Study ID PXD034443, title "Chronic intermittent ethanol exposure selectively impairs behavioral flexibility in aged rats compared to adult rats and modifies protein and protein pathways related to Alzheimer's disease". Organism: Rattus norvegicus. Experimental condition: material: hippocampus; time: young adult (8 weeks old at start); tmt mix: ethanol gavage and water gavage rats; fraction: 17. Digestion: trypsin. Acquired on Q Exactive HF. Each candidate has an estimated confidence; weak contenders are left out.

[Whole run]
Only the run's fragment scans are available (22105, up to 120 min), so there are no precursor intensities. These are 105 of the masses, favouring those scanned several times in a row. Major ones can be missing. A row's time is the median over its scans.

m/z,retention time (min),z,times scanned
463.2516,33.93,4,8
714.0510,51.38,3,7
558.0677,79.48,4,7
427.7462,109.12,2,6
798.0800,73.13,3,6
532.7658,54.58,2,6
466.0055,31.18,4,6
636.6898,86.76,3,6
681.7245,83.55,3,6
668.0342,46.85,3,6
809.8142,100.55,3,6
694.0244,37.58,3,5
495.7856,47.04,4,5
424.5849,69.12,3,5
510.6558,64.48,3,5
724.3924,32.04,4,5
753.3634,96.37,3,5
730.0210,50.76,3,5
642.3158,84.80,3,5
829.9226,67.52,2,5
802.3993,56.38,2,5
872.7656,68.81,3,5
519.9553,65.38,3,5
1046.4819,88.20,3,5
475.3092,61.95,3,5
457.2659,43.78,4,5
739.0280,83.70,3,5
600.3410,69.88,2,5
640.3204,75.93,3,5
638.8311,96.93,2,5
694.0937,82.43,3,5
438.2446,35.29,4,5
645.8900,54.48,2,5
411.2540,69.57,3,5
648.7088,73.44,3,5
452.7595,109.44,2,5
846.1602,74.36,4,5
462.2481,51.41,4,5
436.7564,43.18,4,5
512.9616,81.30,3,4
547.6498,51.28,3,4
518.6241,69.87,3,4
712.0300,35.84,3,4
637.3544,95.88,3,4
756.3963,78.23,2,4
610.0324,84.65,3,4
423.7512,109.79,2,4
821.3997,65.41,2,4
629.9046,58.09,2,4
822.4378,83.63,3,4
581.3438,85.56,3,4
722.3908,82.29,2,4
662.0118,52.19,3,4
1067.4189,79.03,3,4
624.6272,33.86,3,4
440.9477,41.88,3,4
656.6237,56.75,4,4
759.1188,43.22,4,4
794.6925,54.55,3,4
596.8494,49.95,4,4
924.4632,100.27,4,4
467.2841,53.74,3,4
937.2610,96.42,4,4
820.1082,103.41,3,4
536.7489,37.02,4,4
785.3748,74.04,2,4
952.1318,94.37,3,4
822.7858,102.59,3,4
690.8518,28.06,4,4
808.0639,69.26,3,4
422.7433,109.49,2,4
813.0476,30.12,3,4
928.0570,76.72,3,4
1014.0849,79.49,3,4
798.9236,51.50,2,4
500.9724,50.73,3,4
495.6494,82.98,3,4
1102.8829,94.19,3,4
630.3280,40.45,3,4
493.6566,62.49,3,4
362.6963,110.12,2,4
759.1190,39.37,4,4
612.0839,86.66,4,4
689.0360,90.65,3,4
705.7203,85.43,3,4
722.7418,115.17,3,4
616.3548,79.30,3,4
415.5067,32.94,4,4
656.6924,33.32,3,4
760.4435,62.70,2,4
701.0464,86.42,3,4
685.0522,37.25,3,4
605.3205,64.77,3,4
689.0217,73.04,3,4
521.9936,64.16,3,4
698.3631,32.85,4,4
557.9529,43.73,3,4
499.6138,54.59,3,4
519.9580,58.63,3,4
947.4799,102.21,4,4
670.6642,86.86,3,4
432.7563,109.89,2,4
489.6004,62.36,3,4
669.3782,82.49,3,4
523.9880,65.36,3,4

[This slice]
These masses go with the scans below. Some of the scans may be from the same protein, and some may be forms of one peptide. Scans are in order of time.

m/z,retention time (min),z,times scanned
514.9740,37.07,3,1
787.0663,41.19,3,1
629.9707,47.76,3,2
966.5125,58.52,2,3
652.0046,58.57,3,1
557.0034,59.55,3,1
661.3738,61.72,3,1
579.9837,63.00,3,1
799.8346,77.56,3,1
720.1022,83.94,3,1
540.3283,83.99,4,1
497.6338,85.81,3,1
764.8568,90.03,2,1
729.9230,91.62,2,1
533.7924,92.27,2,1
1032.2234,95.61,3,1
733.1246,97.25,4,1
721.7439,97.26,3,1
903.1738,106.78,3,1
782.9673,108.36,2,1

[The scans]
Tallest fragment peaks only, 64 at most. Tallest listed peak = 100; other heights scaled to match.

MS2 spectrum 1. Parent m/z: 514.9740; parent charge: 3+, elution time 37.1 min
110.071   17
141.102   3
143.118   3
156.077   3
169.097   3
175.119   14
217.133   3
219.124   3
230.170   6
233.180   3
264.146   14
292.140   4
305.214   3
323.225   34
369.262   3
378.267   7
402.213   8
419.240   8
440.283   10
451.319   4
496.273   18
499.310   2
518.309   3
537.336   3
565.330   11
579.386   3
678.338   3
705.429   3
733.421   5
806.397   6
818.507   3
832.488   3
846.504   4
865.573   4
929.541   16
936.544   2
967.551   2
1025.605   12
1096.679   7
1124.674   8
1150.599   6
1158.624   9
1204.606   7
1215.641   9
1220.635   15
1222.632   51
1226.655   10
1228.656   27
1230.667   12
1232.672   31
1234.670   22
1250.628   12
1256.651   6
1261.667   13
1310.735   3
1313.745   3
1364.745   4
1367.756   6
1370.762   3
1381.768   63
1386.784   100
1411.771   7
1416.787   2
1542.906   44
Matches: {"(tmtpro)-K(tmtpro)QC(cam)VPFR": "90%"}
Protein: Large ribosomal subunit protein uL22 (Rpl17, P24049)
Fragment matches:
110.071   17 ?
141.102   3 ?
143.118   3 ?
156.077   3 ?
169.097   3 ?
175.119   14 y(1)
217.133   3 ?
219.124   3 ?
230.170   6 ?
233.180   3 ?
264.146   14 ?
292.140   4 ?
305.214   3 intact tag
323.225   34 ?
369.262   3 b(1)²⁺
378.267   7 ?
402.213   8 y(3)-NH3
419.240   8 y(3)
440.283   10 ?
451.319   4 ?
496.273   18 ?
499.310   2 ?
518.309   3 y(4)
537.336   3 ?
565.330   11 ?
579.386   3 ?
678.338   3 y(5)
705.429   3 ?
733.421   5 ?
806.397   6 y(6)
818.507   3 ?
832.488   3 ?
846.504   4 ?
865.573   4 b(2)
929.541   16 ?
936.544   2 ?
967.551   2 ?
1025.605   12 b(3)
1096.679   7 a(4)
1124.674   8 b(4)
1150.599   6 ?
1158.624   9 ?
1204.606   7 ?
1215.641   9 ?
1220.635   15 ?
1222.632   51 ?
1226.655   10 ?
1228.656   27 ?
1230.667   12 ?
1232.672   31 ?
1234.670   22 ?
1250.628   12 ?
1256.651   6 ?
1261.667   13 ?
1310.735   3 ?
1313.745   3 ?
1364.745   4 ?
1367.756   6 ?
1370.762   3 ?
1381.768   63 ?
1386.784   100 ?
1411.771   7 ?
1416.787   2 ?
1542.906   44 p

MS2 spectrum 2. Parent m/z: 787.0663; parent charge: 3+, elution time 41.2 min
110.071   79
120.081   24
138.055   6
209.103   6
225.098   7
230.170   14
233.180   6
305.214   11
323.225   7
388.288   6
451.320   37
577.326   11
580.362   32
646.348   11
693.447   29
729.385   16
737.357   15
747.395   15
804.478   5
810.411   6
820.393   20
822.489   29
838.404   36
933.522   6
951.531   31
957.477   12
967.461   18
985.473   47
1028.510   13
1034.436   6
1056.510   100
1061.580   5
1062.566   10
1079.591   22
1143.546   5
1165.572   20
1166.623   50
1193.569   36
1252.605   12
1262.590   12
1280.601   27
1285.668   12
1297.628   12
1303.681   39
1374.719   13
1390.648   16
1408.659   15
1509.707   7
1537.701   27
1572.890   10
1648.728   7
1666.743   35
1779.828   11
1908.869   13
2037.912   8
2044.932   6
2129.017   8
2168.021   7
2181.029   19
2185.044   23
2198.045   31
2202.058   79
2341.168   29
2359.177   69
Matches: {"(tmtpro)-GTNC(cam)TFAHSQEELEK(tmtpro)": "99%"}
Protein: RING-type E3 ubiquitin transferase (Rc3h2, A6JET0)
Fragment matches:
110.071   79 imm H
120.081   24 imm F
138.055   6 ?
209.103   6 int(AH)
225.098   7 int(HS)
230.170   14 ?
233.180   6 ?
305.214   11 intact tag
323.225   7 ?
388.288   6 ?
451.320   37 y(1)
577.326   11 b(3)
580.362   32 y(2)
646.348   11 ?
693.447   29 y(3)
729.385   16 ?
737.357   15 b(4)
747.395   15 ?
804.478   5 y(4)-H2O
810.411   6 a(5)
820.393   20 b(5)-H2O
822.489   29 y(4)
838.404   36 b(5)
933.522   6 y(5)-H2O
951.531   31 y(5)
957.477   12 a(6)
967.461   18 b(6)-H2O
985.473   47 b(6)
1028.510   13 a(7)
1034.436   6 ?
1056.510   100 b(7)
1061.580   5 y(6)-H2O
1062.566   10 y(6)-NH3
1079.591   22 y(6)
1143.546   5 ?
1165.572   20 a(8)
1166.623   50 y(7)
1193.569   36 b(8)
1252.605   12 a(9)
1262.590   12 b(9)-H2O
1280.601   27 b(9)
1285.668   12 y(8)-H2O
1297.628   12 ?
1303.681   39 y(8)
1374.719   13 y(9)
1390.648   16 b(10)-H2O
1408.659   15 b(10)
1509.707   7 a(11)
1537.701   27 b(11)
1572.890   10 ?
1648.728   7 b(12)-H2O
1666.743   35 b(12)
1779.828   11 b(13)
1908.869   13 b(14)
2037.912   8 ?
2044.932   6 ?
2129.017   8 ?
2168.021   7 ?
2181.029   19 ?
2185.044   23 ?
2198.045   31 ?
2202.058   79 ?
2341.168   29 ?
2359.177   69 p

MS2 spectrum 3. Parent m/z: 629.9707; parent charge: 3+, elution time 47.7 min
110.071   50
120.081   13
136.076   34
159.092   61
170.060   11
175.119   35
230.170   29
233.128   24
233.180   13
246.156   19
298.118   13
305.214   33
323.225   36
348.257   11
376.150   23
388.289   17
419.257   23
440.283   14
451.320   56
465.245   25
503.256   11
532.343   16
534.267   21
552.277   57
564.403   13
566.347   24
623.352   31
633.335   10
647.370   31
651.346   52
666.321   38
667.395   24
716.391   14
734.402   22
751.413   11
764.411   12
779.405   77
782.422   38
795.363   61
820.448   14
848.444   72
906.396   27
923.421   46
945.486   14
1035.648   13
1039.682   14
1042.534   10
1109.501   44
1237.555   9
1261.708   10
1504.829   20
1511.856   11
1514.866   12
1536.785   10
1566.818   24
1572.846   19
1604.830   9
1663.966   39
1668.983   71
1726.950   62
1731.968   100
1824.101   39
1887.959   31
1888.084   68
Matches: {"(tmtpro)-C(cam)SVQWQEYQEAR": "99%"}
Protein: Spectrin repeat containing nuclear envelope protein 1 (Syne1, A0ABK0LEP2)
Fragment matches:
110.071   50 ?
120.081   13 ?
136.076   34 imm Y
159.092   61 imm W
170.060   11 ?
175.119   35 y(1)
230.170   29 ?
233.128   24 ?
233.180   13 ?
246.156   19 y(2)
298.118   13 ?
305.214   33 intact tag
323.225   36 ?
348.257   11 ?
376.150   23 ?
388.289   17 ?
419.257   23 ?
440.283   14 ?
451.320   56 ?
465.245   25 b(1)
503.256   11 y(4)
532.343   16 ?
534.267   21 b(2)-H2O
552.277   57 b(2)
564.403   13 ?
566.347   24 ?
623.352   31 a(3)
633.335   10 b(3)-H2O
647.370   31 ?
651.346   52 b(3)
666.321   38 y(5)
667.395   24 ?
716.391   14 ?
734.402   22 ?
751.413   11 a(4)
764.411   12 ?
779.405   77 b(4)
782.422   38 ?
795.363   61 y(6)
820.448   14 ?
848.444   72 ?
906.396   27 y(7)-NH3
923.421   46 y(7)
945.486   14 ?
1035.648   13 ?
1039.682   14 ?
1042.534   10 ?
1109.501   44 y(8)
1237.555   9 y(9)
1261.708   10 ?
1504.829   20 ?
1511.856   11 ?
1514.866   12 ?
1536.785   10 ?
1566.818   24 ?
1572.846   19 ?
1604.830   9 ?
1663.966   39 ?
1668.983   71 ?
1726.950   62 ?
1731.968   100 ?
1824.101   39 ?
1887.959   31 ?
1888.084   68 ?

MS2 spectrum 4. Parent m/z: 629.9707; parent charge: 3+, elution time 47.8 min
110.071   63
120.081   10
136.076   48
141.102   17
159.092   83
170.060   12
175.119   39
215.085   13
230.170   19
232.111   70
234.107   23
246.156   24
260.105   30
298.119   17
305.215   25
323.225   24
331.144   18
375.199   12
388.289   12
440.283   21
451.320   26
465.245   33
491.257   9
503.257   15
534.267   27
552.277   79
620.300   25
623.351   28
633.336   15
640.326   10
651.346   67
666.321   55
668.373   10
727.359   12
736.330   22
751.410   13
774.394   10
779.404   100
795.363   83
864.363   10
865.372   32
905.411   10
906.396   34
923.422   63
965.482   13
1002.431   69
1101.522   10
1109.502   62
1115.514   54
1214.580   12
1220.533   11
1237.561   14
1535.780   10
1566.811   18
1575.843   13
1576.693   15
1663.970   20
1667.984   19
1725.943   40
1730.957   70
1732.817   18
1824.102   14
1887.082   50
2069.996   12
The same precursor as scan 3 and at about the same time. Recurring here: scan 3's y(1), y(2), y(4), y(5), y(6), y(7), y(8) and y(9).
Matches: {"(tmtpro)-C(cam)SVQWQEYQEAR": "99%"}
Protein: Spectrin repeat containing nuclear envelope protein 1 (Syne1, A0ABK0LEP2)
Fragment matches:
110.071   63 ?
120.081   10 ?
136.076   48 imm Y
141.102   17 ?
159.092   83 imm W
170.060   12 ?
175.119   39 y(1)
215.085   13 ?
230.170   19 ?
232.111   70 ?
234.107   23 ?
246.156   24 y(2)
260.105   30 ?
298.119   17 ?
305.215   25 intact tag
323.225   24 ?
331.144   18 ?
375.199   12 y(3)
388.289   12 ?
440.283   21 ?
451.320   26 ?
465.245   33 b(1)
491.257   9 ?
503.257   15 y(4)
534.267   27 b(2)-H2O
552.277   79 b(2)
620.300   25 ?
623.351   28 a(3)
633.336   15 b(3)-H2O
640.326   10 ?
651.346   67 b(3)
666.321   55 y(5)
668.373   10 ?
727.359   12 ?
736.330   22 ?
751.410   13 a(4)
774.394   10 ?
779.404   100 b(4)
795.363   83 y(6)
864.363   10 ?
865.372   32 ?
905.411   10 y(7)-H2O
906.396   34 y(7)-NH3
923.422   63 y(7)
965.482   13 b(5)
1002.431   69 ?
1101.522   10 ?
1109.502   62 y(8)
1115.514   54 ?
1214.580   12 ?
1220.533   11 y(9)-NH3
1237.561   14 y(9)
1535.780   10 ?
1566.811   18 ?
1575.843   13 ?
1576.693   15 ?
1663.970   20 ?
1667.984   19 ?
1725.943   40 ?
1730.957   70 ?
1732.817   18 ?
1824.102   14 ?
1887.082   50 ?
2069.996   12 ?

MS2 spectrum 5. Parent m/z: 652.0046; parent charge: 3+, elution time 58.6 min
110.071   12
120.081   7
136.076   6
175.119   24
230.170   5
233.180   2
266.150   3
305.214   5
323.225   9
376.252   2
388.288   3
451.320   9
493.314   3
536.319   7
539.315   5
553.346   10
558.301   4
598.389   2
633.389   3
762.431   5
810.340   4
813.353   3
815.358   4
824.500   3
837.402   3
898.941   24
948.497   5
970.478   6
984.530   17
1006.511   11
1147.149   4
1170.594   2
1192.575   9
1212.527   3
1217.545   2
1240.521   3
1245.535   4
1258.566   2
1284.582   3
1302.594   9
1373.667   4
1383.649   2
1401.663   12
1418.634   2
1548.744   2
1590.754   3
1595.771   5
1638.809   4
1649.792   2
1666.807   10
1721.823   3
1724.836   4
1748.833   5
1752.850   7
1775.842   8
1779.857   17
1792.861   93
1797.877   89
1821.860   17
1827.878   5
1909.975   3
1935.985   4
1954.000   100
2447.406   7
Matches: {"(tmtpro)-TLNEADC(cam)ATVPPAIR, carrying a sodium ion in place of a proton (+21.982 Da) at an undetermined site": "90%"}
Protein: Succinate dehydrogenase [ubiquinone] flavoprotein subunit, mitochondrial (Sdha, Q920L2)
Fragment matches:
110.071   12 ?
120.081   7 ?
136.076   6 ?
175.119   24 y(1)
230.170   5 ?
233.180   2 ?
266.150   3 int(PPA)
305.214   5 intact tag
323.225   9 ?
376.252   2 ?
388.288   3 ?
451.320   9 ?
493.314   3 ?
536.319   7 y(5)-NH3
539.315   5 ?
553.346   10 y(5)
558.301   4 ?
598.389   2 ?
633.389   3 b(3)
762.431   5 b(4)
810.340   4 ?
813.353   3 ?
815.358   4 ?
824.500   3 y(8)
837.402   3 ?
898.941   24 ?
948.497   5 ?
970.478   6 b(6)
984.530   17 y(9)
1006.511   11 ?
1147.149   4 ?
1170.594   2 ?
1192.575   9 y(11)
1212.527   3 ?
1217.545   2 ?
1240.521   3 ?
1245.535   4 ?
1258.566   2 ?
1284.582   3 b(9)-H2O
1302.594   9 b(9)
1373.667   4 a(10)
1383.649   2 b(10)-H2O
1401.663   12 b(10)
1418.634   2 y(13)-NH3
1548.744   2 y(14)
1590.754   3 ?
1595.771   5 b(12)
1638.809   4 a(13)
1649.792   2 b(13)-NH3
1666.807   10 b(13)
1721.823   3 ?
1724.836   4 ?
1748.833   5 ?
1752.850   7 ?
1775.842   8 ?
1779.857   17 ?
1792.861   93 ?
1797.877   89 ?
1821.860   17 ?
1827.878   5 ?
1909.975   3 ?
1935.985   4 ?
1954.000   100 p
2447.406   7 ?

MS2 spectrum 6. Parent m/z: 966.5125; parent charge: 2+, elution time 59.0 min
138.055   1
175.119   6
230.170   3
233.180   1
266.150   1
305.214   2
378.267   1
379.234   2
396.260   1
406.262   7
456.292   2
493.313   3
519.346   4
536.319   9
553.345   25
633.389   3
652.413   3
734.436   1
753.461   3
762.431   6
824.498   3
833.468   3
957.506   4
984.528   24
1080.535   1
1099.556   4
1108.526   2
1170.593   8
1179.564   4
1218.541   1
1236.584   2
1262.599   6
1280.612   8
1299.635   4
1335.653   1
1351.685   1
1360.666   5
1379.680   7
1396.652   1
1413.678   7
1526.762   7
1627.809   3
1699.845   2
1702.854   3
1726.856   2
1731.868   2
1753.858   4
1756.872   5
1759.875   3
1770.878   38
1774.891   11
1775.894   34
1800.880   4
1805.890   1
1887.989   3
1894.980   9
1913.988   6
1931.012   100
Compared with scan 5, this peptide measures about 21.98 Da lighter. Recurring here: scan 5's b(3), b(4), y(1), y(5), y(8) and y(9). Shifted by that mass: scan 5's b(9) to 1280.61, b(10) to 1379.68, y(11) to 1170.59, y(14) to 1526.76.
Matches: {"(tmtpro)-TLNEADC(cam)ATVPPAIR": "99%"}
Protein: Succinate dehydrogenase [ubiquinone] flavoprotein subunit, mitochondrial (Sdha, Q920L2)
Fragment matches:
138.055   1 ?
175.119   6 y(1)
230.170   3 ?
233.180   1 ?
266.150   1 int(PPA)
305.214   2 intact tag
378.267   1 a(1)
379.234   2 int(PPAI)
396.260   1 ?
406.262   7 b(1)
456.292   2 y(4)
493.313   3 ?
519.346   4 b(2)
536.319   9 y(5)-NH3
553.345   25 y(5)
633.389   3 b(3)
652.413   3 y(6)
734.436   1 a(4)
753.461   3 y(7)
762.431   6 b(4)
824.498   3 y(8)
833.468   3 b(5)
957.506   4 p-H2O²⁺
984.528   24 y(9)
1080.535   1 a(7)
1099.556   4 y(10)
1108.526   2 b(7)
1170.593   8 y(11)
1179.564   4 b(8)
1218.541   1 ?
1236.584   2 ?
1262.599   6 b(9)-H2O
1280.612   8 b(9)
1299.635   4 y(12)
1335.653   1 ?
1351.685   1 a(10)
1360.666   5 ?
1379.680   7 b(10)
1396.652   1 y(13)-NH3
1413.678   7 y(13)
1526.762   7 y(14)
1627.809   3 ?
1699.845   2 ?
1702.854   3 ?
1726.856   2 ?
1731.868   2 ?
1753.858   4 ?
1756.872   5 ?
1759.875   3 ?
1770.878   38 ?
1774.891   11 ?
1775.894   34 ?
1800.880   4 ?
1805.890   1 ?
1887.989   3 ?
1894.980   9 ?
1913.988   6 ?
1931.012   100 ?

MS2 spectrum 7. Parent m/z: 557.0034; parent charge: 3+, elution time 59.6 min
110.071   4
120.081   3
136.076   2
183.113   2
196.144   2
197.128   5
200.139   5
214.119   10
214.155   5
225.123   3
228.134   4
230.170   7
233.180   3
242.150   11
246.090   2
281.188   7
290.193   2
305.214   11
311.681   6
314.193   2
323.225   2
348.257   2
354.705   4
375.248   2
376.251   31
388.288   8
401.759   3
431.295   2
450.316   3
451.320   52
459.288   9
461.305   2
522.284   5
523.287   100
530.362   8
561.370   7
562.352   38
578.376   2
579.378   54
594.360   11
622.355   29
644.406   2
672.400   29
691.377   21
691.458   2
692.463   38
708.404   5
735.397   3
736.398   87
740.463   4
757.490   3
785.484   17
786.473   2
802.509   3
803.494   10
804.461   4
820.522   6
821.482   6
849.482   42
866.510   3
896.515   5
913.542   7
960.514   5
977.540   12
Matches: {"(tmtpro)-AM(ox)VNLQIQK(tmtpro)": "99%"}
Protein: CDGSH iron-sulfur domain-containing protein 1 (Cisd1, B0K020)
Fragment matches:
110.071   4 ?
120.081   3 ?
136.076   2 ?
183.113   2 ?
196.144   2 ?
197.128   5 ?
200.139   5 int(NL-CO)
214.119   10 int(VN)
214.155   5 int(LQ-CO)
225.123   3 ?
228.134   4 int(NL)
230.170   7 ?
233.180   3 ?
242.150   11 int(LQ)
246.090   2 ?
281.188   7 ?
290.193   2 y(2)²⁺
305.214   11 intact tag
311.681   6 ?
314.193   2 ?
323.225   2 ?
348.257   2 a(1)
354.705   4 ?
375.248   2 ?
376.251   31 b(1)
388.288   8 ?
401.759   3 ?
431.295   2 ?
450.316   3 ?
451.320   52 y(1)
459.288   9 b(2)-CH4SO
461.305   2 ?
522.284   5 ?
523.287   100 b(2)
530.362   8 ?
561.370   7 y(2)-H2O
562.352   38 y(2)-NH3
578.376   2 ?
579.378   54 y(2)
594.360   11 a(3)
622.355   29 b(3)
644.406   2 ?
672.400   29 b(4)-CH4SO
691.377   21 ?
691.458   2 ?
692.463   38 y(3)
708.404   5 a(4)
735.397   3 ?
736.398   87 b(4)
740.463   4 ?
757.490   3 ?
785.484   17 b(5)-CH4SO
786.473   2 ?
802.509   3 y(4)-H2O
803.494   10 y(4)-NH3
804.461   4 ?
820.522   6 y(4)
821.482   6 a(5)
849.482   42 b(5)
866.510   3 ?
896.515   5 ?
913.542   7 b(6)-CH4SO
960.514   5 b(6)-NH3
977.540   12 b(6)

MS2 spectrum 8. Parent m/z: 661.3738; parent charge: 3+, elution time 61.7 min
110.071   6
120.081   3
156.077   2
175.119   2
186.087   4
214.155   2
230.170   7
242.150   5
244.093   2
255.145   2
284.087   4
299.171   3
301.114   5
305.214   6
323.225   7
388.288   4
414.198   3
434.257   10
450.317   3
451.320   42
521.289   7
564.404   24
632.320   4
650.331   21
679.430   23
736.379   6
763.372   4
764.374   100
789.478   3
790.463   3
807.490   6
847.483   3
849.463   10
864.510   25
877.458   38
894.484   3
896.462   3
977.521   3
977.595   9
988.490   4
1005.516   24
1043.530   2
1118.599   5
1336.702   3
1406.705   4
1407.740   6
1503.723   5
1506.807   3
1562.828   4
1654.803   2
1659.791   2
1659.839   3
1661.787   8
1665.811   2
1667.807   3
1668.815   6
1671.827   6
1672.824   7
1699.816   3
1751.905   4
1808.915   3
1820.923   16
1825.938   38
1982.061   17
Matches: {"(tmtpro)-ESENIQLGQDLK(tmtpro)": "99%"}
Protein: MAM domain-containing glycosylphosphatidylinositol anchor protein 1 (Mdga1, P85171)
Fragment matches:
110.071   6 ?
120.081   3 ?
156.077   2 ?
175.119   2 ?
186.087   4 int(GQ)
214.155   2 int(IQ-CO)
230.170   7 ?
242.150   5 int(IQ)
244.093   2 int(EN)
255.145   2 ?
284.087   4 ?
299.171   3 int(QLG)
301.114   5 int(GQD)
305.214   6 intact tag
323.225   7 ?
388.288   4 ?
414.198   3 int(LGQD)
434.257   10 b(1)
450.317   3 ?
451.320   42 y(1)
521.289   7 b(2)
564.404   24 y(2)
632.320   4 b(3)-H2O
650.331   21 b(3)
679.430   23 y(3)
736.379   6 a(4)
763.372   4 ?
764.374   100 b(4)
789.478   3 y(4)-H2O
790.463   3 y(4)-NH3
807.490   6 y(4)
847.483   3 y(5)-NH3
849.463   10 a(5)
864.510   25 y(5)
877.458   38 b(5)
894.484   3 ?
896.462   3 ?
977.521   3 a(6)
977.595   9 y(6)
988.490   4 b(6)-NH3
1005.516   24 b(6)
1043.530   2 ?
1118.599   5 b(7)
1336.702   3 ?
1406.705   4 ?
1407.740   6 ?
1503.723   5 ?
1506.807   3 ?
1562.828   4 ?
1654.803   2 ?
1659.791   2 ?
1659.839   3 ?
1661.787   8 ?
1665.811   2 ?
1667.807   3 ?
1668.815   6 ?
1671.827   6 ?
1672.824   7 ?
1699.816   3 ?
1751.905   4 ?
1808.915   3 ?
1820.923   16 ?
1825.938   38 ?
1982.061   17 ?

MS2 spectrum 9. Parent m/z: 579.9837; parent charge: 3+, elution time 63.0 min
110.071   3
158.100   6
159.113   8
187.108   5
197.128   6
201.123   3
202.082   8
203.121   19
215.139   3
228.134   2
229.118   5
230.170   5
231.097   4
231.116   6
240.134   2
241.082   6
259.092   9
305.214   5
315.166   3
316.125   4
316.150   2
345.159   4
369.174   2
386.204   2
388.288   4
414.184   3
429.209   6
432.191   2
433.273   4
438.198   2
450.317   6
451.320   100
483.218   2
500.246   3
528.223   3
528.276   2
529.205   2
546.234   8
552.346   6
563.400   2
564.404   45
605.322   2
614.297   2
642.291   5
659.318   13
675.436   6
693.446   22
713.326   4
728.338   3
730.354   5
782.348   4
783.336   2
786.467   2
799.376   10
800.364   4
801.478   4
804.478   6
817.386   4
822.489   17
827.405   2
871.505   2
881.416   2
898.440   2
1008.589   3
Matches: {"MVNSNLASVEELK(tmtpro)": "99%"}
Protein: Pyruvate dehydrogenase E1 component subunit alpha, somatic form, mitochondrial (Pdha1, P26284)
Fragment matches:
110.071   3 ?
158.100   6 ?
159.113   8 int(SV-CO)
187.108   5 int(SV)
197.128   6 ?
201.123   3 int(VE-CO)
202.082   8 int(NS)
203.121   19 a(2)
215.139   3 ?
228.134   2 int(NL)
229.118   5 int(VE)
230.170   5 ?
231.097   4 int(EE-CO)
231.116   6 b(2)
240.134   2 ?
241.082   6 int(EE-H2O)
259.092   9 int(EE)
305.214   5 intact tag
315.166   3 int(SNL)
316.125   4 int(NSN)
316.150   2 int(SVE)
345.159   4 b(3)
369.174   2 ?
386.204   2 int(SNLA)
388.288   4 ?
414.184   3 b(4)-H2O
429.209   6 int(NSNL)
432.191   2 b(4)
433.273   4 ?
438.198   2 ?
450.317   6 ?
451.320   100 y(1)
483.218   2 ?
500.246   3 ?
528.223   3 b(5)-H2O
528.276   2 ?
529.205   2 b(5)-NH3
546.234   8 b(5)
552.346   6 ?
563.400   2 ?
564.404   45 y(2)
605.322   2 ?
614.297   2 ?
642.291   5 b(6)-NH3
659.318   13 b(6)
675.436   6 y(3)-H2O
693.446   22 y(3)
713.326   4 b(7)-NH3
728.338   3 ?
730.354   5 b(7)
782.348   4 ?
783.336   2 ?
786.467   2 ?
799.376   10 b(8)-H2O
800.364   4 b(8)-NH3
801.478   4 ?
804.478   6 y(4)-H2O
817.386   4 b(8)
822.489   17 y(4)
827.405   2 ?
871.505   2 ?
881.416   2 ?
898.440   2 b(9)-H2O
1008.589   3 y(6)

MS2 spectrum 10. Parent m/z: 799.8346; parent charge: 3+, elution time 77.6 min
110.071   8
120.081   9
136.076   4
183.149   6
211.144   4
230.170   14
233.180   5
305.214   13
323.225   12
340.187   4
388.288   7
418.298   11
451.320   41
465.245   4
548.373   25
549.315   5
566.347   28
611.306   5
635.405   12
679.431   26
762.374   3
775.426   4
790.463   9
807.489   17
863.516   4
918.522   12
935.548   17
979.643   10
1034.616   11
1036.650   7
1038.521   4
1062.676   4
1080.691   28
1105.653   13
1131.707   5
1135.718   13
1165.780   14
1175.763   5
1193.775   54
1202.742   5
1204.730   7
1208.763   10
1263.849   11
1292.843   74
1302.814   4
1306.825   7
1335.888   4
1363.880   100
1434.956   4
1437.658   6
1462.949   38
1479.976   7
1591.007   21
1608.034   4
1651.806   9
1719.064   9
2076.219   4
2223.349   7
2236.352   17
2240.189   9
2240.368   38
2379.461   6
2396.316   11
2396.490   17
Matches: {"(tmtpro)-LK(tmtpro)ETLVAVQQLDK(tmtpro)": "99%"}
Protein: Spectrin repeat containing nuclear envelope protein 1 (Syne1, A0ABK0LEP2)
Fragment matches:
110.071   8 ?
120.081   9 ?
136.076   4 ?
183.149   6 ?
211.144   4 ?
230.170   14 ?
233.180   5 ?
305.214   13 intact tag
323.225   12 ?
340.187   4 ?
388.288   7 ?
418.298   11 b(1)
451.320   41 y(1)
465.245   4 ?
548.373   25 ?
549.315   5 y(2)-NH3
566.347   28 y(2)
611.306   5 ?
635.405   12 ?
679.431   26 y(3)
762.374   3 ?
775.426   4 ?
790.463   9 y(4)-NH3
807.489   17 y(4)
863.516   4 ?
918.522   12 y(5)-NH3
935.548   17 y(5)
979.643   10 b(3)
1034.616   11 y(6)
1036.650   7 ?
1038.521   4 ?
1062.676   4 b(4)-H2O
1080.691   28 b(4)
1105.653   13 y(7)
1131.707   5 ?
1135.718   13 ?
1165.780   14 a(5)
1175.763   5 b(5)-H2O
1193.775   54 b(5)
1202.742   5 ?
1204.730   7 y(8)
1208.763   10 ?
1263.849   11 ?
1292.843   74 b(6)
1302.814   4 ?
1306.825   7 ?
1335.888   4 a(7)
1363.880   100 b(7)
1434.956   4 a(8)
1437.658   6 ?
1462.949   38 b(8)
1479.976   7 ?
1591.007   21 b(9)
1608.034   4 ?
1651.806   9 ?
1719.064   9 b(10)
2076.219   4 ?
2223.349   7 ?
2236.352   17 ?
2240.189   9 ?
2240.368   38 ?
2379.461   6 ?
2396.316   11 ?
2396.490   17 ?

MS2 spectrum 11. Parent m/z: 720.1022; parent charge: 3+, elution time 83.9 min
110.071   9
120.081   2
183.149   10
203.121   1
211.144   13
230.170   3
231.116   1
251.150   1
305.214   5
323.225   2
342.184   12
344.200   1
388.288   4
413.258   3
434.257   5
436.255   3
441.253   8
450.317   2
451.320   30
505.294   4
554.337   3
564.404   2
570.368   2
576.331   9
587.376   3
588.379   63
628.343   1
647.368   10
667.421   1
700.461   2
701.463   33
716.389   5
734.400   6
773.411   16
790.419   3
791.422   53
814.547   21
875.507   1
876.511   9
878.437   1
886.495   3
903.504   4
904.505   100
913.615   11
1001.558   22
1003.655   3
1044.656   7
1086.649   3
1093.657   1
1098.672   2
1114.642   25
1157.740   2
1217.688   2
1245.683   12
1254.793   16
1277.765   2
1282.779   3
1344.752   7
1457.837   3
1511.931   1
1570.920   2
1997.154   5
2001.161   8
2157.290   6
Matches: {"(tmtpro)-EAAASGLPLMVIIHK(tmtpro)": "99%"}
Protein: Thioredoxin domain-containing protein 12 (Txndc12, Q498E0)
Fragment matches:
110.071   9 imm H
120.081   2 ?
183.149   10 int(LP-CO)
203.121   1 int(MV-CO)
211.144   13 int(LP)
230.170   3 ?
231.116   1 int(MV)
251.150   1 int(IH)
305.214   5 intact tag
323.225   2 ?
342.184   12 int(PLM)
344.200   1 int(LMV)
388.288   4 ?
413.258   3 ?
434.257   5 b(1)
436.255   3 ?
441.253   8 int(PLMV)
450.317   2 ?
451.320   30 y(1)
505.294   4 b(2)
554.337   3 int(PLMVI)
564.404   2 ?
570.368   2 y(2)-H2O
576.331   9 b(3)
587.376   3 ?
588.379   63 y(2)
628.343   1 ?
647.368   10 b(4)
667.421   1 int(PLMVII)
700.461   2 ?
701.463   33 y(3)
716.389   5 b(5)-H2O
734.400   6 b(5)
773.411   16 b(6)-H2O
790.419   3 ?
791.422   53 b(6)
814.547   21 y(4)
875.507   1 ?
876.511   9 a(7)
878.437   1 ?
886.495   3 b(7)-H2O
903.504   4 ?
904.505   100 b(7)
913.615   11 y(5)
1001.558   22 b(8)
1003.655   3 ?
1044.656   7 y(6)
1086.649   3 a(9)
1093.657   1 ?
1098.672   2 ?
1114.642   25 b(9)
1157.740   2 y(7)
1217.688   2 a(10)
1245.683   12 b(10)
1254.793   16 y(8)
1277.765   2 ?
1282.779   3 ?
1344.752   7 b(11)
1457.837   3 b(12)
1511.931   1 y(11)
1570.920   2 b(13)
1997.154   5 ?
2001.161   8 ?
2157.290   6 ?

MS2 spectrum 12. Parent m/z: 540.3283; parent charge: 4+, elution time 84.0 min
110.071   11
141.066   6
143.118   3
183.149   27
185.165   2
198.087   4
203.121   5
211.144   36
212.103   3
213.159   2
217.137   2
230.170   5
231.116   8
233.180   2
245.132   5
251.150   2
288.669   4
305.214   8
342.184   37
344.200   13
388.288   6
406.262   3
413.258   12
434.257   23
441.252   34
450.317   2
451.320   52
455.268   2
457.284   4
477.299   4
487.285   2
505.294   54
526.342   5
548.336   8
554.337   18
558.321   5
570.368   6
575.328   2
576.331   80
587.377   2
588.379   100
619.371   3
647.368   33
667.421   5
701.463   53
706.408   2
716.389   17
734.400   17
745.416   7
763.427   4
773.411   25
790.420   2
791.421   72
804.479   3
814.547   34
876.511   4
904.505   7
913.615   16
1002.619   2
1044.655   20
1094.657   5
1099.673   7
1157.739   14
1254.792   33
Same neutral mass as scan 11, in a different charge state and at about the same time. Recurring here: that scan's y(1), y(2), y(3), y(4), y(5), y(6), y(7) and y(8).
Matches: {"(tmtpro)-EAAASGLPLMVIIHK(tmtpro)": "99%"}
Protein: Thioredoxin domain-containing protein 12 (Txndc12, Q498E0)
Fragment matches:
110.071   11 imm H
141.066   6 ?
143.118   3 ?
183.149   27 int(LP-CO)
185.165   2 int(VI-CO)
198.087   4 ?
203.121   5 int(MV-CO)
211.144   36 int(LP)
212.103   3 ?
213.159   2 int(VI)
217.137   2 int(LM-CO)
230.170   5 ?
231.116   8 int(MV)
233.180   2 ?
245.132   5 int(LM)
251.150   2 int(IH)
288.669   4 ?
305.214   8 intact tag
342.184   37 int(PLM)
344.200   13 int(LMV)
388.288   6 ?
406.262   3 a(1)
413.258   12 ?
434.257   23 b(1)
441.252   34 int(PLMV)
450.317   2 ?
451.320   52 y(1)
455.268   2 int(LPLM)
457.284   4 int(LMVI)
477.299   4 a(2)
487.285   2 b(2)-H2O
505.294   54 b(2)
526.342   5 ?
548.336   8 a(3)
554.337   18 int(PLMVI)
558.321   5 b(3)-H2O
570.368   6 y(2)-H2O
575.328   2 ?
576.331   80 b(3)
587.377   2 ?
588.379   100 y(2)
619.371   3 a(4)
647.368   33 b(4)
667.421   5 int(PLMVII)
701.463   53 y(3)
706.408   2 a(5)
716.389   17 b(5)-H2O
734.400   17 b(5)
745.416   7 ?
763.427   4 a(6)
773.411   25 b(6)-H2O
790.420   2 ?
791.421   72 b(6)
804.479   3 ?
814.547   34 y(4)
876.511   4 a(7)
904.505   7 b(7)
913.615   16 y(5)
1002.619   2 ?
1044.655   20 y(6)
1094.657   5 ?
1099.673   7 ?
1157.739   14 y(7)
1254.792   33 y(8)

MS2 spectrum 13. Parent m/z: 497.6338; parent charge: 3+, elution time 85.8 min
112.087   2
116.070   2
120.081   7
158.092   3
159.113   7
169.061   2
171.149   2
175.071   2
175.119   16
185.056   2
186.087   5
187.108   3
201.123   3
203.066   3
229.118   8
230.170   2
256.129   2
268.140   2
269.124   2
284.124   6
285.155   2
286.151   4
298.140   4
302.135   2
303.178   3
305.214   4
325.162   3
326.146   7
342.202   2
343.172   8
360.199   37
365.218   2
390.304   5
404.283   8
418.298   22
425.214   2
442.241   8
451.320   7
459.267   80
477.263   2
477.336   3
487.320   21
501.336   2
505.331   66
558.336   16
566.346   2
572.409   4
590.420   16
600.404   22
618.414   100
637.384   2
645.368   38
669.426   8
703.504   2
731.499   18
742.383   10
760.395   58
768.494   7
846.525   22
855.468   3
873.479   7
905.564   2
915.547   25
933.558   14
Matches: {"(tmtpro)-LSLLDSVVGQR": "99%"}
Protein: Spectrin repeat containing nuclear envelope protein 1 (Syne1, A0ABK0LEP2)
Fragment matches:
112.087   2 imm R-NH3
116.070   2 ?
120.081   7 ?
158.092   3 y(1)-NH3
159.113   7 int(SV-CO)
169.061   2 ?
171.149   2 ?
175.071   2 int(DS-CO)
175.119   16 y(1)
185.056   2 int(DS-H2O)
186.087   5 int(GQ)
187.108   3 int(SV)
201.123   3 int(SL)
203.066   3 int(DS)
229.118   8 int(LD)
230.170   2 ?
256.129   2 ?
268.140   2 ?
269.124   2 ?
284.124   6 int(DSV-H2O)
285.155   2 int(VGQ)
286.151   4 y(2)-NH3
298.140   4 ?
302.135   2 int(DSV)
303.178   3 y(2)
305.214   4 intact tag
325.162   3 ?
326.146   7 ?
342.202   2 int(LLD)
343.172   8 y(3)-NH3
360.199   37 y(3)
365.218   2 ?
390.304   5 a(1)
404.283   8 ?
418.298   22 b(1)
425.214   2 ?
442.241   8 y(4)-NH3
451.320   7 ?
459.267   80 y(4)
477.263   2 ?
477.336   3 a(2)
487.320   21 b(2)-H2O
501.336   2 ?
505.331   66 b(2)
558.336   16 y(5)
566.346   2 ?
572.409   4 ?
590.420   16 a(3)
600.404   22 b(3)-H2O
618.414   100 b(3)
637.384   2 ?
645.368   38 y(6)
669.426   8 ?
703.504   2 a(4)
731.499   18 b(4)
742.383   10 y(7)-H2O
760.395   58 y(7)
768.494   7 ?
846.525   22 b(5)
855.468   3 y(8)-H2O
873.479   7 y(8)
905.564   2 a(6)
915.547   25 b(6)-H2O
933.558   14 b(6)

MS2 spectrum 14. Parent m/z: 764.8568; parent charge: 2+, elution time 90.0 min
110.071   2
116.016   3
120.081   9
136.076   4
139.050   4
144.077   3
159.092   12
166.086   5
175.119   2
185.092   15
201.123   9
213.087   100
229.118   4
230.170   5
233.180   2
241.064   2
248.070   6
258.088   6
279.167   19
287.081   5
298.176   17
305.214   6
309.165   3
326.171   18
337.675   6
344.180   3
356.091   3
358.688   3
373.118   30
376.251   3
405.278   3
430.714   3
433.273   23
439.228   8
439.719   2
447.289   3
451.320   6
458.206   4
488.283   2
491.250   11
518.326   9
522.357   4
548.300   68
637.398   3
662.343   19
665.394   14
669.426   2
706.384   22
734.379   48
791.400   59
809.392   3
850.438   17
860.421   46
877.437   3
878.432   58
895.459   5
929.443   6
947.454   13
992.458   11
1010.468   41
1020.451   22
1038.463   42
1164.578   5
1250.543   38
Matches: {"(tmtpro)-QDWGSC(cam)PDIF": "99%"}
Protein: Oxysterol-binding protein (Osbp, D4A9D8)
Fragment matches:
110.071   2 ?
116.016   3 ?
120.081   9 imm F
136.076   4 ?
139.050   4 ?
144.077   3 ?
159.092   12 imm W
166.086   5 y(1)
175.119   2 ?
185.092   15 int(PD-CO)
201.123   9 int(DI-CO)
213.087   100 int(PD)
229.118   4 int(DI)
230.170   5 ?
233.180   2 ?
241.064   2 ?
248.070   6 int(SC(cam))
258.088   6 int(C(cam)P)
279.167   19 y(2)
287.081   5 ?
298.176   17 ?
305.214   6 intact tag
309.165   3 ?
326.171   18 int(PDI)
337.675   6 ?
344.180   3 ?
356.091   3 ?
358.688   3 ?
373.118   30 int(C(cam)PD)
376.251   3 ?
405.278   3 a(1)
430.714   3 ?
433.273   23 b(1)
439.228   8 ?
439.719   2 ?
447.289   3 ?
451.320   6 ?
458.206   4 ?
488.283   2 ?
491.250   11 y(4)
518.326   9 ?
522.357   4 ?
548.300   68 b(2)
637.398   3 ?
662.343   19 ?
665.394   14 ?
669.426   2 ?
706.384   22 a(3)
734.379   48 b(3)
791.400   59 b(4)
809.392   3 ?
850.438   17 a(5)
860.421   46 b(5)-H2O
877.437   3 ?
878.432   58 b(5)
895.459   5 ?
929.443   6 ?
947.454   13 ?
992.458   11 ?
1010.468   41 a(6)
1020.451   22 b(6)-H2O
1038.463   42 b(6)
1164.578   5 ?
1250.543   38 b(8)

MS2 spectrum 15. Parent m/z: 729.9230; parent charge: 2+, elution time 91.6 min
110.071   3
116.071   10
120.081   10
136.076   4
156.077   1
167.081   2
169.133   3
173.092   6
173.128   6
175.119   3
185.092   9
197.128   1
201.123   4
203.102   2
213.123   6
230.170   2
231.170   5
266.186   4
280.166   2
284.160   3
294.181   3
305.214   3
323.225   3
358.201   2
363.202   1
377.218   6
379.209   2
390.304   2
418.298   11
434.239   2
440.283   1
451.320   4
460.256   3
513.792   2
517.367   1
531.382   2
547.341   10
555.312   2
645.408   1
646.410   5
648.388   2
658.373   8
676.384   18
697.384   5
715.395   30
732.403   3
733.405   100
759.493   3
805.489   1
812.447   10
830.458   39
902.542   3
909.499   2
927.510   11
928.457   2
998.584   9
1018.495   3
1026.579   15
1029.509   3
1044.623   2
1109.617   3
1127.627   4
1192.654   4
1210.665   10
Matches: {"(tmtpro)-LEEGPPVTTVL": "99%"}
Protein: Pyruvate dehydrogenase E1 component subunit alpha, somatic form, mitochondrial (Pdha1, P26284)
Fragment matches:
110.071   3 ?
116.071   10 ?
120.081   10 ?
136.076   4 ?
156.077   1 ?
167.081   2 ?
169.133   3 int(PV-CO)
173.092   6 ?
173.128   6 int(VT-CO)
175.119   3 ?
185.092   9 int(TT-H2O)
197.128   1 int(PV)
201.123   4 int(VT)
203.102   2 int(TT)
213.123   6 ?
230.170   2 ?
231.170   5 y(2)
266.186   4 ?
280.166   2 ?
284.160   3 ?
294.181   3 int(PPV)
305.214   3 intact tag
323.225   3 ?
358.201   2 ?
363.202   1 ?
377.218   6 ?
379.209   2 ?
390.304   2 a(1)
418.298   11 b(1)
434.239   2 ?
440.283   1 ?
451.320   4 ?
460.256   3 ?
513.792   2 ?
517.367   1 ?
531.382   2 ?
547.341   10 b(2)
555.312   2 ?
645.408   1 ?
646.410   5 ?
648.388   2 a(3)
658.373   8 b(3)-H2O
676.384   18 b(3)
697.384   5 ?
715.395   30 b(4)-H2O
732.403   3 ?
733.405   100 b(4)
759.493   3 ?
805.489   1 ?
812.447   10 b(5)-H2O
830.458   39 b(5)
902.542   3 ?
909.499   2 b(6)-H2O
927.510   11 b(6)
928.457   2 ?
998.584   9 a(7)
1018.495   3 ?
1026.579   15 b(7)
1029.509   3 ?
1044.623   2 ?
1109.617   3 b(8)-H2O
1127.627   4 b(8)
1192.654   4 ?
1210.665   10 b(9)-H2O

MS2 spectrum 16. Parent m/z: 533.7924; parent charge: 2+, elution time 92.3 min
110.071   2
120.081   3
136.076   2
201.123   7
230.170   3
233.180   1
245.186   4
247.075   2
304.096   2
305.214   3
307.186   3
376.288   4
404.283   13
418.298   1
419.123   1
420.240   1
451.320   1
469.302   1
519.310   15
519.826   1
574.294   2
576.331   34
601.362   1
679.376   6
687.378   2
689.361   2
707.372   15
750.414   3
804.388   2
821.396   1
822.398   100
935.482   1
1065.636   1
Matches: {"(tmtpro)-VDGMDIL": "99%"}
Protein: Pyruvate dehydrogenase E1 component subunit alpha, somatic form, mitochondrial (Pdha1, P26284)
Fragment matches:
110.071   2 ?
120.081   3 ?
136.076   2 ?
201.123   7 ?
230.170   3 ?
233.180   1 ?
245.186   4 y(2)
247.075   2 int(MD)
304.096   2 int(DGM)
305.214   3 intact tag
307.186   3 ?
376.288   4 a(1)
404.283   13 b(1)
418.298   1 ?
419.123   1 int(DGMD)
420.240   1 ?
451.320   1 ?
469.302   1 ?
519.310   15 b(2)
519.826   1 ?
574.294   2 ?
576.331   34 b(3)
601.362   1 ?
679.376   6 a(4)
687.378   2 ?
689.361   2 b(4)-H2O
707.372   15 b(4)
750.414   3 ?
804.388   2 b(5)-H2O
821.396   1 ?
822.398   100 b(5)
935.482   1 b(6)
1065.636   1 ?

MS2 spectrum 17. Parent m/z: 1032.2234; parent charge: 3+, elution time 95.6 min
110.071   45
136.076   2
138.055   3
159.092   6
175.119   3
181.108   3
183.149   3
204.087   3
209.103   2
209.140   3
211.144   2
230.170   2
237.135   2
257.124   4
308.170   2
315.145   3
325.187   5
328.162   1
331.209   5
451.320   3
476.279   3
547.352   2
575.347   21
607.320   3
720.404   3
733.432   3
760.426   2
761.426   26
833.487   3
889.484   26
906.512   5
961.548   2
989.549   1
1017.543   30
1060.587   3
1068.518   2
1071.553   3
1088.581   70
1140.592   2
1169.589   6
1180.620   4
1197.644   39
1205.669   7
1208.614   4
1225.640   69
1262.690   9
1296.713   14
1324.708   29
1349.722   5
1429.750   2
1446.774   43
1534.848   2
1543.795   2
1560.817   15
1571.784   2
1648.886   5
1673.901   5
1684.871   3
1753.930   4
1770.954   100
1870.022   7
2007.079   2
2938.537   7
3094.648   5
Matches: {"(tmtpro)-GNVWQQAHVPINPSGPFQIIFEGVR": "99%"}
Protein: MAM domain-containing glycosylphosphatidylinositol anchor protein 1 (Mdga1, P85171)
Fragment matches:
110.071   45 imm H
136.076   2 ?
138.055   3 ?
159.092   6 imm W
175.119   3 y(1)
181.108   3 int(AH-CO)
183.149   3 int(PI-CO)
204.087   3 ?
209.103   2 int(AH)
209.140   3 int(HV-CO)
211.144   2 int(PI)
230.170   2 ?
237.135   2 int(HV)
257.124   4 int(QQ)
308.170   2 int(AHV)
315.145   3 int(WQ)
325.187   5 int(PIN)
328.162   1 int(QQA)
331.209   5 y(3)
451.320   3 ?
476.279   3 b(2)
547.352   2 a(3)
575.347   21 b(3)
607.320   3 y(5)
720.404   3 y(6)
733.432   3 a(4)
760.426   2 ?
761.426   26 b(4)
833.487   3 y(7)
889.484   26 b(5)
906.512   5 ?
961.548   2 y(8)
989.549   1 a(6)
1017.543   30 b(6)
1060.587   3 a(7)
1068.518   2 ?
1071.553   3 b(7)-NH3
1088.581   70 b(7)
1140.592   2 ?
1169.589   6 ?
1180.620   4 ?
1197.644   39 a(8)
1205.669   7 y(10)
1208.614   4 b(8)-NH3
1225.640   69 b(8)
1262.690   9 y(11)
1296.713   14 a(9)
1324.708   29 b(9)
1349.722   5 y(12)
1429.750   2 y(13)-NH3
1446.774   43 y(13)
1534.848   2 b(11)
1543.795   2 y(14)-NH3
1560.817   15 y(14)
1571.784   2 ?
1648.886   5 b(12)
1673.901   5 y(15)
1684.871   3 ?
1753.930   4 y(16)-NH3
1770.954   100 y(16)
1870.022   7 y(17)
2007.079   2 y(18)
2938.537   7 ?
3094.648   5 p

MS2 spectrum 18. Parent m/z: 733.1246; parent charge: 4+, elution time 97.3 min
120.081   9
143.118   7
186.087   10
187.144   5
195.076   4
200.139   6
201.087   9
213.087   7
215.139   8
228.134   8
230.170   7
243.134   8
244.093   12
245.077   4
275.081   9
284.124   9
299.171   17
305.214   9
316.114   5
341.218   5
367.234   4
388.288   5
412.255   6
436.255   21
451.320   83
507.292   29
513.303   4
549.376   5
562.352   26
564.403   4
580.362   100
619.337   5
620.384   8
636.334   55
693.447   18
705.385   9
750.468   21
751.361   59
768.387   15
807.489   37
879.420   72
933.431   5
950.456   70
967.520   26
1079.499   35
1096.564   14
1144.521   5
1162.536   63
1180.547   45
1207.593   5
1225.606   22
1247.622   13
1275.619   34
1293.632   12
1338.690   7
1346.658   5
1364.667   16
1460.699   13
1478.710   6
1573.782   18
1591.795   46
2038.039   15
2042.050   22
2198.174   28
Matches: {"(tmtpro)-MAEDQAETIANLIEEC(cam)GGLEK(tmtpro)": "99%"}
Protein: Karyopherin subunit alpha 4 (Kpna4, F7FQB8)
Fragment matches:
120.081   9 ?
143.118   7 ?
186.087   10 int(AN)
187.144   5 int(TI-CO)
195.076   4 ?
200.139   6 int(NL-CO)
201.087   9 int(AE)
213.087   7 ?
215.139   8 int(TI)
228.134   8 int(NL)
230.170   7 ?
243.134   8 int(IE)
244.093   12 int(DQ)
245.077   4 int(ED)
275.081   9 int(C(cam)GG)
284.124   9 ?
299.171   17 int(IAN)
305.214   9 intact tag
316.114   5 int(AED)
341.218   5 int(NLI)
367.234   4 ?
388.288   5 ?
412.255   6 int(IANL)
436.255   21 b(1)
451.320   83 y(1)
507.292   29 b(2)
513.303   4 ?
549.376   5 ?
562.352   26 y(2)-H2O
564.403   4 ?
580.362   100 y(2)
619.337   5 ?
620.384   8 ?
636.334   55 b(3)
693.447   18 y(3)
705.385   9 ?
750.468   21 y(4)
751.361   59 b(4)
768.387   15 ?
807.489   37 y(5)
879.420   72 b(5)
933.431   5 b(6)-NH3
950.456   70 b(6)
967.520   26 y(6)
1079.499   35 b(7)
1096.564   14 y(7)
1144.521   5 ?
1162.536   63 b(8)-H2O
1180.547   45 b(8)
1207.593   5 y(8)-H2O
1225.606   22 y(8)
1247.622   13 y(20)²⁺
1275.619   34 b(9)-H2O
1293.632   12 b(9)
1338.690   7 y(9)
1346.658   5 b(10)-H2O
1364.667   16 b(10)
1460.699   13 b(11)-H2O
1478.710   6 b(11)
1573.782   18 b(12)-H2O
1591.795   46 b(12)
2038.039   15 ?
2042.050   22 ?
2198.174   28 ?

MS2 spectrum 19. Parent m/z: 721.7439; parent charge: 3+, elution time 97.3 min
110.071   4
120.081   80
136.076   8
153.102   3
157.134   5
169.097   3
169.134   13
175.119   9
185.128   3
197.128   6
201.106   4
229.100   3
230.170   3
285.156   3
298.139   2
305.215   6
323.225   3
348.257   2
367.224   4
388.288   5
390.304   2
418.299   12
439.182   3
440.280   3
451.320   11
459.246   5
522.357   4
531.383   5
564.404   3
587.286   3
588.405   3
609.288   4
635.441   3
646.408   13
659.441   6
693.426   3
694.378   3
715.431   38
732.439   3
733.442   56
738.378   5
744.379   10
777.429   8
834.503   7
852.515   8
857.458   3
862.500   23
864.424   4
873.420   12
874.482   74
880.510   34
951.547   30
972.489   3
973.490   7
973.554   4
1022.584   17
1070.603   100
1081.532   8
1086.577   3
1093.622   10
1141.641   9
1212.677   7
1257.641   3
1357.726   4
Matches: {"(tmtpro)-ILDSFAAAPVPMSTAVLR": "99%"}
Protein: Protein SON (Son, F1MAQ7)
Fragment matches:
110.071   4 ?
120.081   80 imm F
136.076   8 ?
153.102   3 ?
157.134   5 ?
169.097   3 int(AP)
169.134   13 int(PV-CO)
175.119   9 y(1)
185.128   3 ?
197.128   6 int(PV)
201.106   4 int(PM-CO)
229.100   3 int(PM)
230.170   3 ?
285.156   3 ?
298.139   2 ?
305.215   6 intact tag
323.225   3 ?
348.257   2 ?
367.224   4 ?
388.288   5 ?
390.304   2 a(1)
418.299   12 b(1)
439.182   3 ?
440.280   3 ?
451.320   11 ?
459.246   5 ?
522.357   4 ?
531.383   5 b(2)
564.404   3 ?
587.286   3 int(PMSTAV)
588.405   3 ?
609.288   4 ?
635.441   3 ?
646.408   13 b(3)
659.441   6 ?
693.426   3 ?
694.378   3 ?
715.431   38 b(4)-H2O
732.439   3 ?
733.442   56 b(4)
738.378   5 ?
744.379   10 ?
777.429   8 y(7)
834.503   7 ?
852.515   8 a(5)
857.458   3 y(8)-NH3
862.500   23 b(5)-H2O
864.424   4 ?
873.420   12 ?
874.482   74 y(8)
880.510   34 b(5)
951.547   30 b(6)
972.489   3 ?
973.490   7 ?
973.554   4 y(9)
1022.584   17 b(7)
1070.603   100 y(10)
1081.532   8 ?
1086.577   3 ?
1093.622   10 b(8)
1141.641   9 y(11)
1212.677   7 y(12)
1257.641   3 ?
1357.726   4 ?

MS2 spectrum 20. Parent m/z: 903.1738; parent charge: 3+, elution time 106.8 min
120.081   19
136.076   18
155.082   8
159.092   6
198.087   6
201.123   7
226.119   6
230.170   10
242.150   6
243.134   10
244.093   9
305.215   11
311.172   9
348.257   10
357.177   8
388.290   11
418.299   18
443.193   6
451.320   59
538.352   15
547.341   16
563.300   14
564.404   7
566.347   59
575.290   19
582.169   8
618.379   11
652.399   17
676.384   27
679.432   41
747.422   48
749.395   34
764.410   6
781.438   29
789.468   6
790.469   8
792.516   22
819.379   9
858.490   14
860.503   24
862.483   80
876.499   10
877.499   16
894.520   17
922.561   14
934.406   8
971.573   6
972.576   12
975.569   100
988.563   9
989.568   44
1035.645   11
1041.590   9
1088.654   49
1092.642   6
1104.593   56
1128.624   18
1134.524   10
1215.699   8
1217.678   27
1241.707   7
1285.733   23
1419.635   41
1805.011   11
Matches: {"(tmtpro)-ESVELLLQSYISFIENSK(tmtpro)": "99%"}
Protein: Spectrin repeat containing nuclear envelope protein 1 (Syne1, A0ABK0LEP2)
Fragment matches:
120.081   19 imm F
136.076   18 imm Y
155.082   8 ?
159.092   6 ?
198.087   6 ?
201.123   7 int(IS)
226.119   6 ?
230.170   10 ?
242.150   6 int(LQ)
243.134   10 int(EL)
244.093   9 int(EN)
305.215   11 intact tag
311.172   9 ?
348.257   10 ?
357.177   8 int(IEN)
388.290   11 ?
418.299   18 ?
443.193   6 ?
451.320   59 y(1)
538.352   15 y(2)
547.341   16 ?
563.300   14 ?
564.404   7 ?
566.347   59 ?
575.290   19 ?
582.169   8 ?
618.379   11 ?
652.399   17 y(3)
676.384   27 ?
679.432   41 ?
747.422   48 ?
749.395   34 b(4)
764.410   6 y(4)-NH3
781.438   29 y(4)
789.468   6 ?
790.469   8 ?
792.516   22 ?
819.379   9 ?
858.490   14 ?
860.503   24 ?
862.483   80 b(5)
876.499   10 ?
877.499   16 y(5)-NH3
894.520   17 y(5)
922.561   14 ?
934.406   8 ?
971.573   6 ?
972.576   12 ?
975.569   100 b(6)
988.563   9 ?
989.568   44 ?
1035.645   11 ?
1041.590   9 y(6)
1088.654   49 b(7)
1092.642   6 ?
1104.593   56 ?
1128.624   18 y(7)
1134.524   10 ?
1215.699   8 ?
1217.678   27 ?
1241.707   7 y(8)
1285.733   23 b(9)-H2O
1419.635   41 ?
1805.011   11 ?

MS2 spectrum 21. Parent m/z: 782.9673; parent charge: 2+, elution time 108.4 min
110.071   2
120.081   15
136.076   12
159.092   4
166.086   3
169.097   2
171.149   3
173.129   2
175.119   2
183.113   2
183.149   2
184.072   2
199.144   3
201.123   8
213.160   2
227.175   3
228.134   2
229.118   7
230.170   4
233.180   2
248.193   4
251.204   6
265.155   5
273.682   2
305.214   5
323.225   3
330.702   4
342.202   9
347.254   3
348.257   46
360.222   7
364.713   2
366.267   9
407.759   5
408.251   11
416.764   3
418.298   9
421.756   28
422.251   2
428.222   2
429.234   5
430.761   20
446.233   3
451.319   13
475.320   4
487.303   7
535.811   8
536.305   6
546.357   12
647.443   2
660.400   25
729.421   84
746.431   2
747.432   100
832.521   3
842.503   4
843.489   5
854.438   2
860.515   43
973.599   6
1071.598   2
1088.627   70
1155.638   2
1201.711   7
Matches: {"(tmtpro)-LGANSLLDLVVF": "99%"}
Protein: Succinate dehydrogenase [ubiquinone] flavoprotein subunit, mitochondrial (Sdha, Q920L2)
Fragment matches:
110.071   2 ?
120.081   15 imm F
136.076   12 ?
159.092   4 ?
166.086   3 y(1)
169.097   2 ?
171.149   3 int(VV-CO)
173.129   2 int(SL-CO)
175.119   2 ?
183.113   2 int(SL-H2O)
183.149   2 ?
184.072   2 ?
199.144   3 int(VV)
201.123   8 int(SL)
213.160   2 int(LV)
227.175   3 int(LL)
228.134   2 ?
229.118   7 int(LD)
230.170   4 ?
233.180   2 ?
248.193   4 ?
251.204   6 ?
265.155   5 y(2)
273.682   2 ?
305.214   5 intact tag
323.225   3 ?
330.702   4 ?
342.202   9 int(LLD)
347.254   3 ?
348.257   46 ?
360.222   7 ?
364.713   2 ?
366.267   9 ?
407.759   5 ?
408.251   11 ?
416.764   3 ?
418.298   9 b(1)
421.756   28 ?
422.251   2 ?
428.222   2 ?
429.234   5 int(SLLD)
430.761   20 ?
446.233   3 ?
451.319   13 ?
475.320   4 b(2)
487.303   7 ?
535.811   8 ?
536.305   6 ?
546.357   12 b(3)
647.443   2 ?
660.400   25 b(4)
729.421   84 b(5)-H2O
746.431   2 ?
747.432   100 b(5)
832.521   3 a(6)
842.503   4 b(6)-H2O
843.489   5 b(6)-NH3
854.438   2 ?
860.515   43 b(6)
973.599   6 b(7)
1071.598   2 b(8)-NH3
1088.627   70 b(8)
1155.638   2 ?
1201.711   7 b(9)

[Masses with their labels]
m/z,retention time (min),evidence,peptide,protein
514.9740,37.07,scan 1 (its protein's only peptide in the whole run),(tmtpro)-K(tmtpro)QC(cam)VPFR,Rpl17 (rests on one peptide)
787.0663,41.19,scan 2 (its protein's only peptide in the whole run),(tmtpro)-GTNC(cam)TFAHSQEELEK(tmtpro),Rc3h2 (rests on one peptide)
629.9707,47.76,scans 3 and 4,(tmtpro)-C(cam)SVQWQEYQEAR,Syne1
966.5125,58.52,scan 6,(tmtpro)-TLNEADC(cam)ATVPPAIR,Sdha
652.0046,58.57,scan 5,(tmtpro)-TLNEADC(cam)ATVPPAIR with a sodium ion in place of a proton (+21.982 Da); the site is not settled,Sdha
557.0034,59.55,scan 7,(tmtpro)-AM(ox)VNLQIQK(tmtpro),Cisd1
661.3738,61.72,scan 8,(tmtpro)-ESENIQLGQDLK(tmtpro),Mdga1
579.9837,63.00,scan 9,MVNSNLASVEELK(tmtpro),Pdha1
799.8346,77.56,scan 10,(tmtpro)-LK(tmtpro)ETLVAVQQLDK(tmtpro),Syne1
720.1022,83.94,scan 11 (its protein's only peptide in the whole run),(tmtpro)-EAAASGLPLMVIIHK(tmtpro),Txndc12 (rests on one peptide)
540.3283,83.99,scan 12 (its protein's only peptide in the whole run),(tmtpro)-EAAASGLPLMVIIHK(tmtpro),Txndc12 (rests on one peptide)
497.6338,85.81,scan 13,(tmtpro)-LSLLDSVVGQR,Syne1
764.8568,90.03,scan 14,(tmtpro)-QDWGSC(cam)PDIF,Osbp
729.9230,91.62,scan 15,(tmtpro)-LEEGPPVTTVL,Pdha1
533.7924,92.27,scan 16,(tmtpro)-VDGMDIL,Pdha1
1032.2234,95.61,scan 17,(tmtpro)-GNVWQQAHVPINPSGPFQIIFEGVR,Mdga1
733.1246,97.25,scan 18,(tmtpro)-MAEDQAETIANLIEEC(cam)GGLEK(tmtpro),Kpna4
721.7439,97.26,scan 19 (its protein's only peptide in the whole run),(tmtpro)-ILDSFAAAPVPMSTAVLR,Son (rests on one peptide)
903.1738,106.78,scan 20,(tmtpro)-ESVELLLQSYISFIENSK(tmtpro),Syne1
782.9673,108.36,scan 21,(tmtpro)-LGANSLLDLVVF,Sdha

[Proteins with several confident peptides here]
- Scans 3, 4, 10, 13 and 20: 4 peptides of Spectrin repeat containing nuclear envelope protein 1 (Syne1, A0ABK0LEP2). These scans cover residues 524-541, 5087-5098, 6468-6478 and 7883-7895 of its 8820 residues.
- Scans 5, 6 and 21: 2 peptides of Succinate dehydrogenase [ubiquinone] flavoprotein subunit, mitochondrial (Sdha, Q920L2). These scans cover residues 444-455 and 640-654 of its 656 residues.
- Scans 8 and 17: 2 peptides of MAM domain-containing glycosylphosphatidylinositol anchor protein 1 (Mdga1, P85171). These scans cover residues 343-354 and 873-897 of its 956 residues.
- Scans 9, 15 and 16: 3 peptides of Pyruvate dehydrogenase E1 component subunit alpha, somatic form, mitochondrial (Pdha1, P26284). These scans cover residues 46-56, 254-260 and 324-336 of its 390 residues.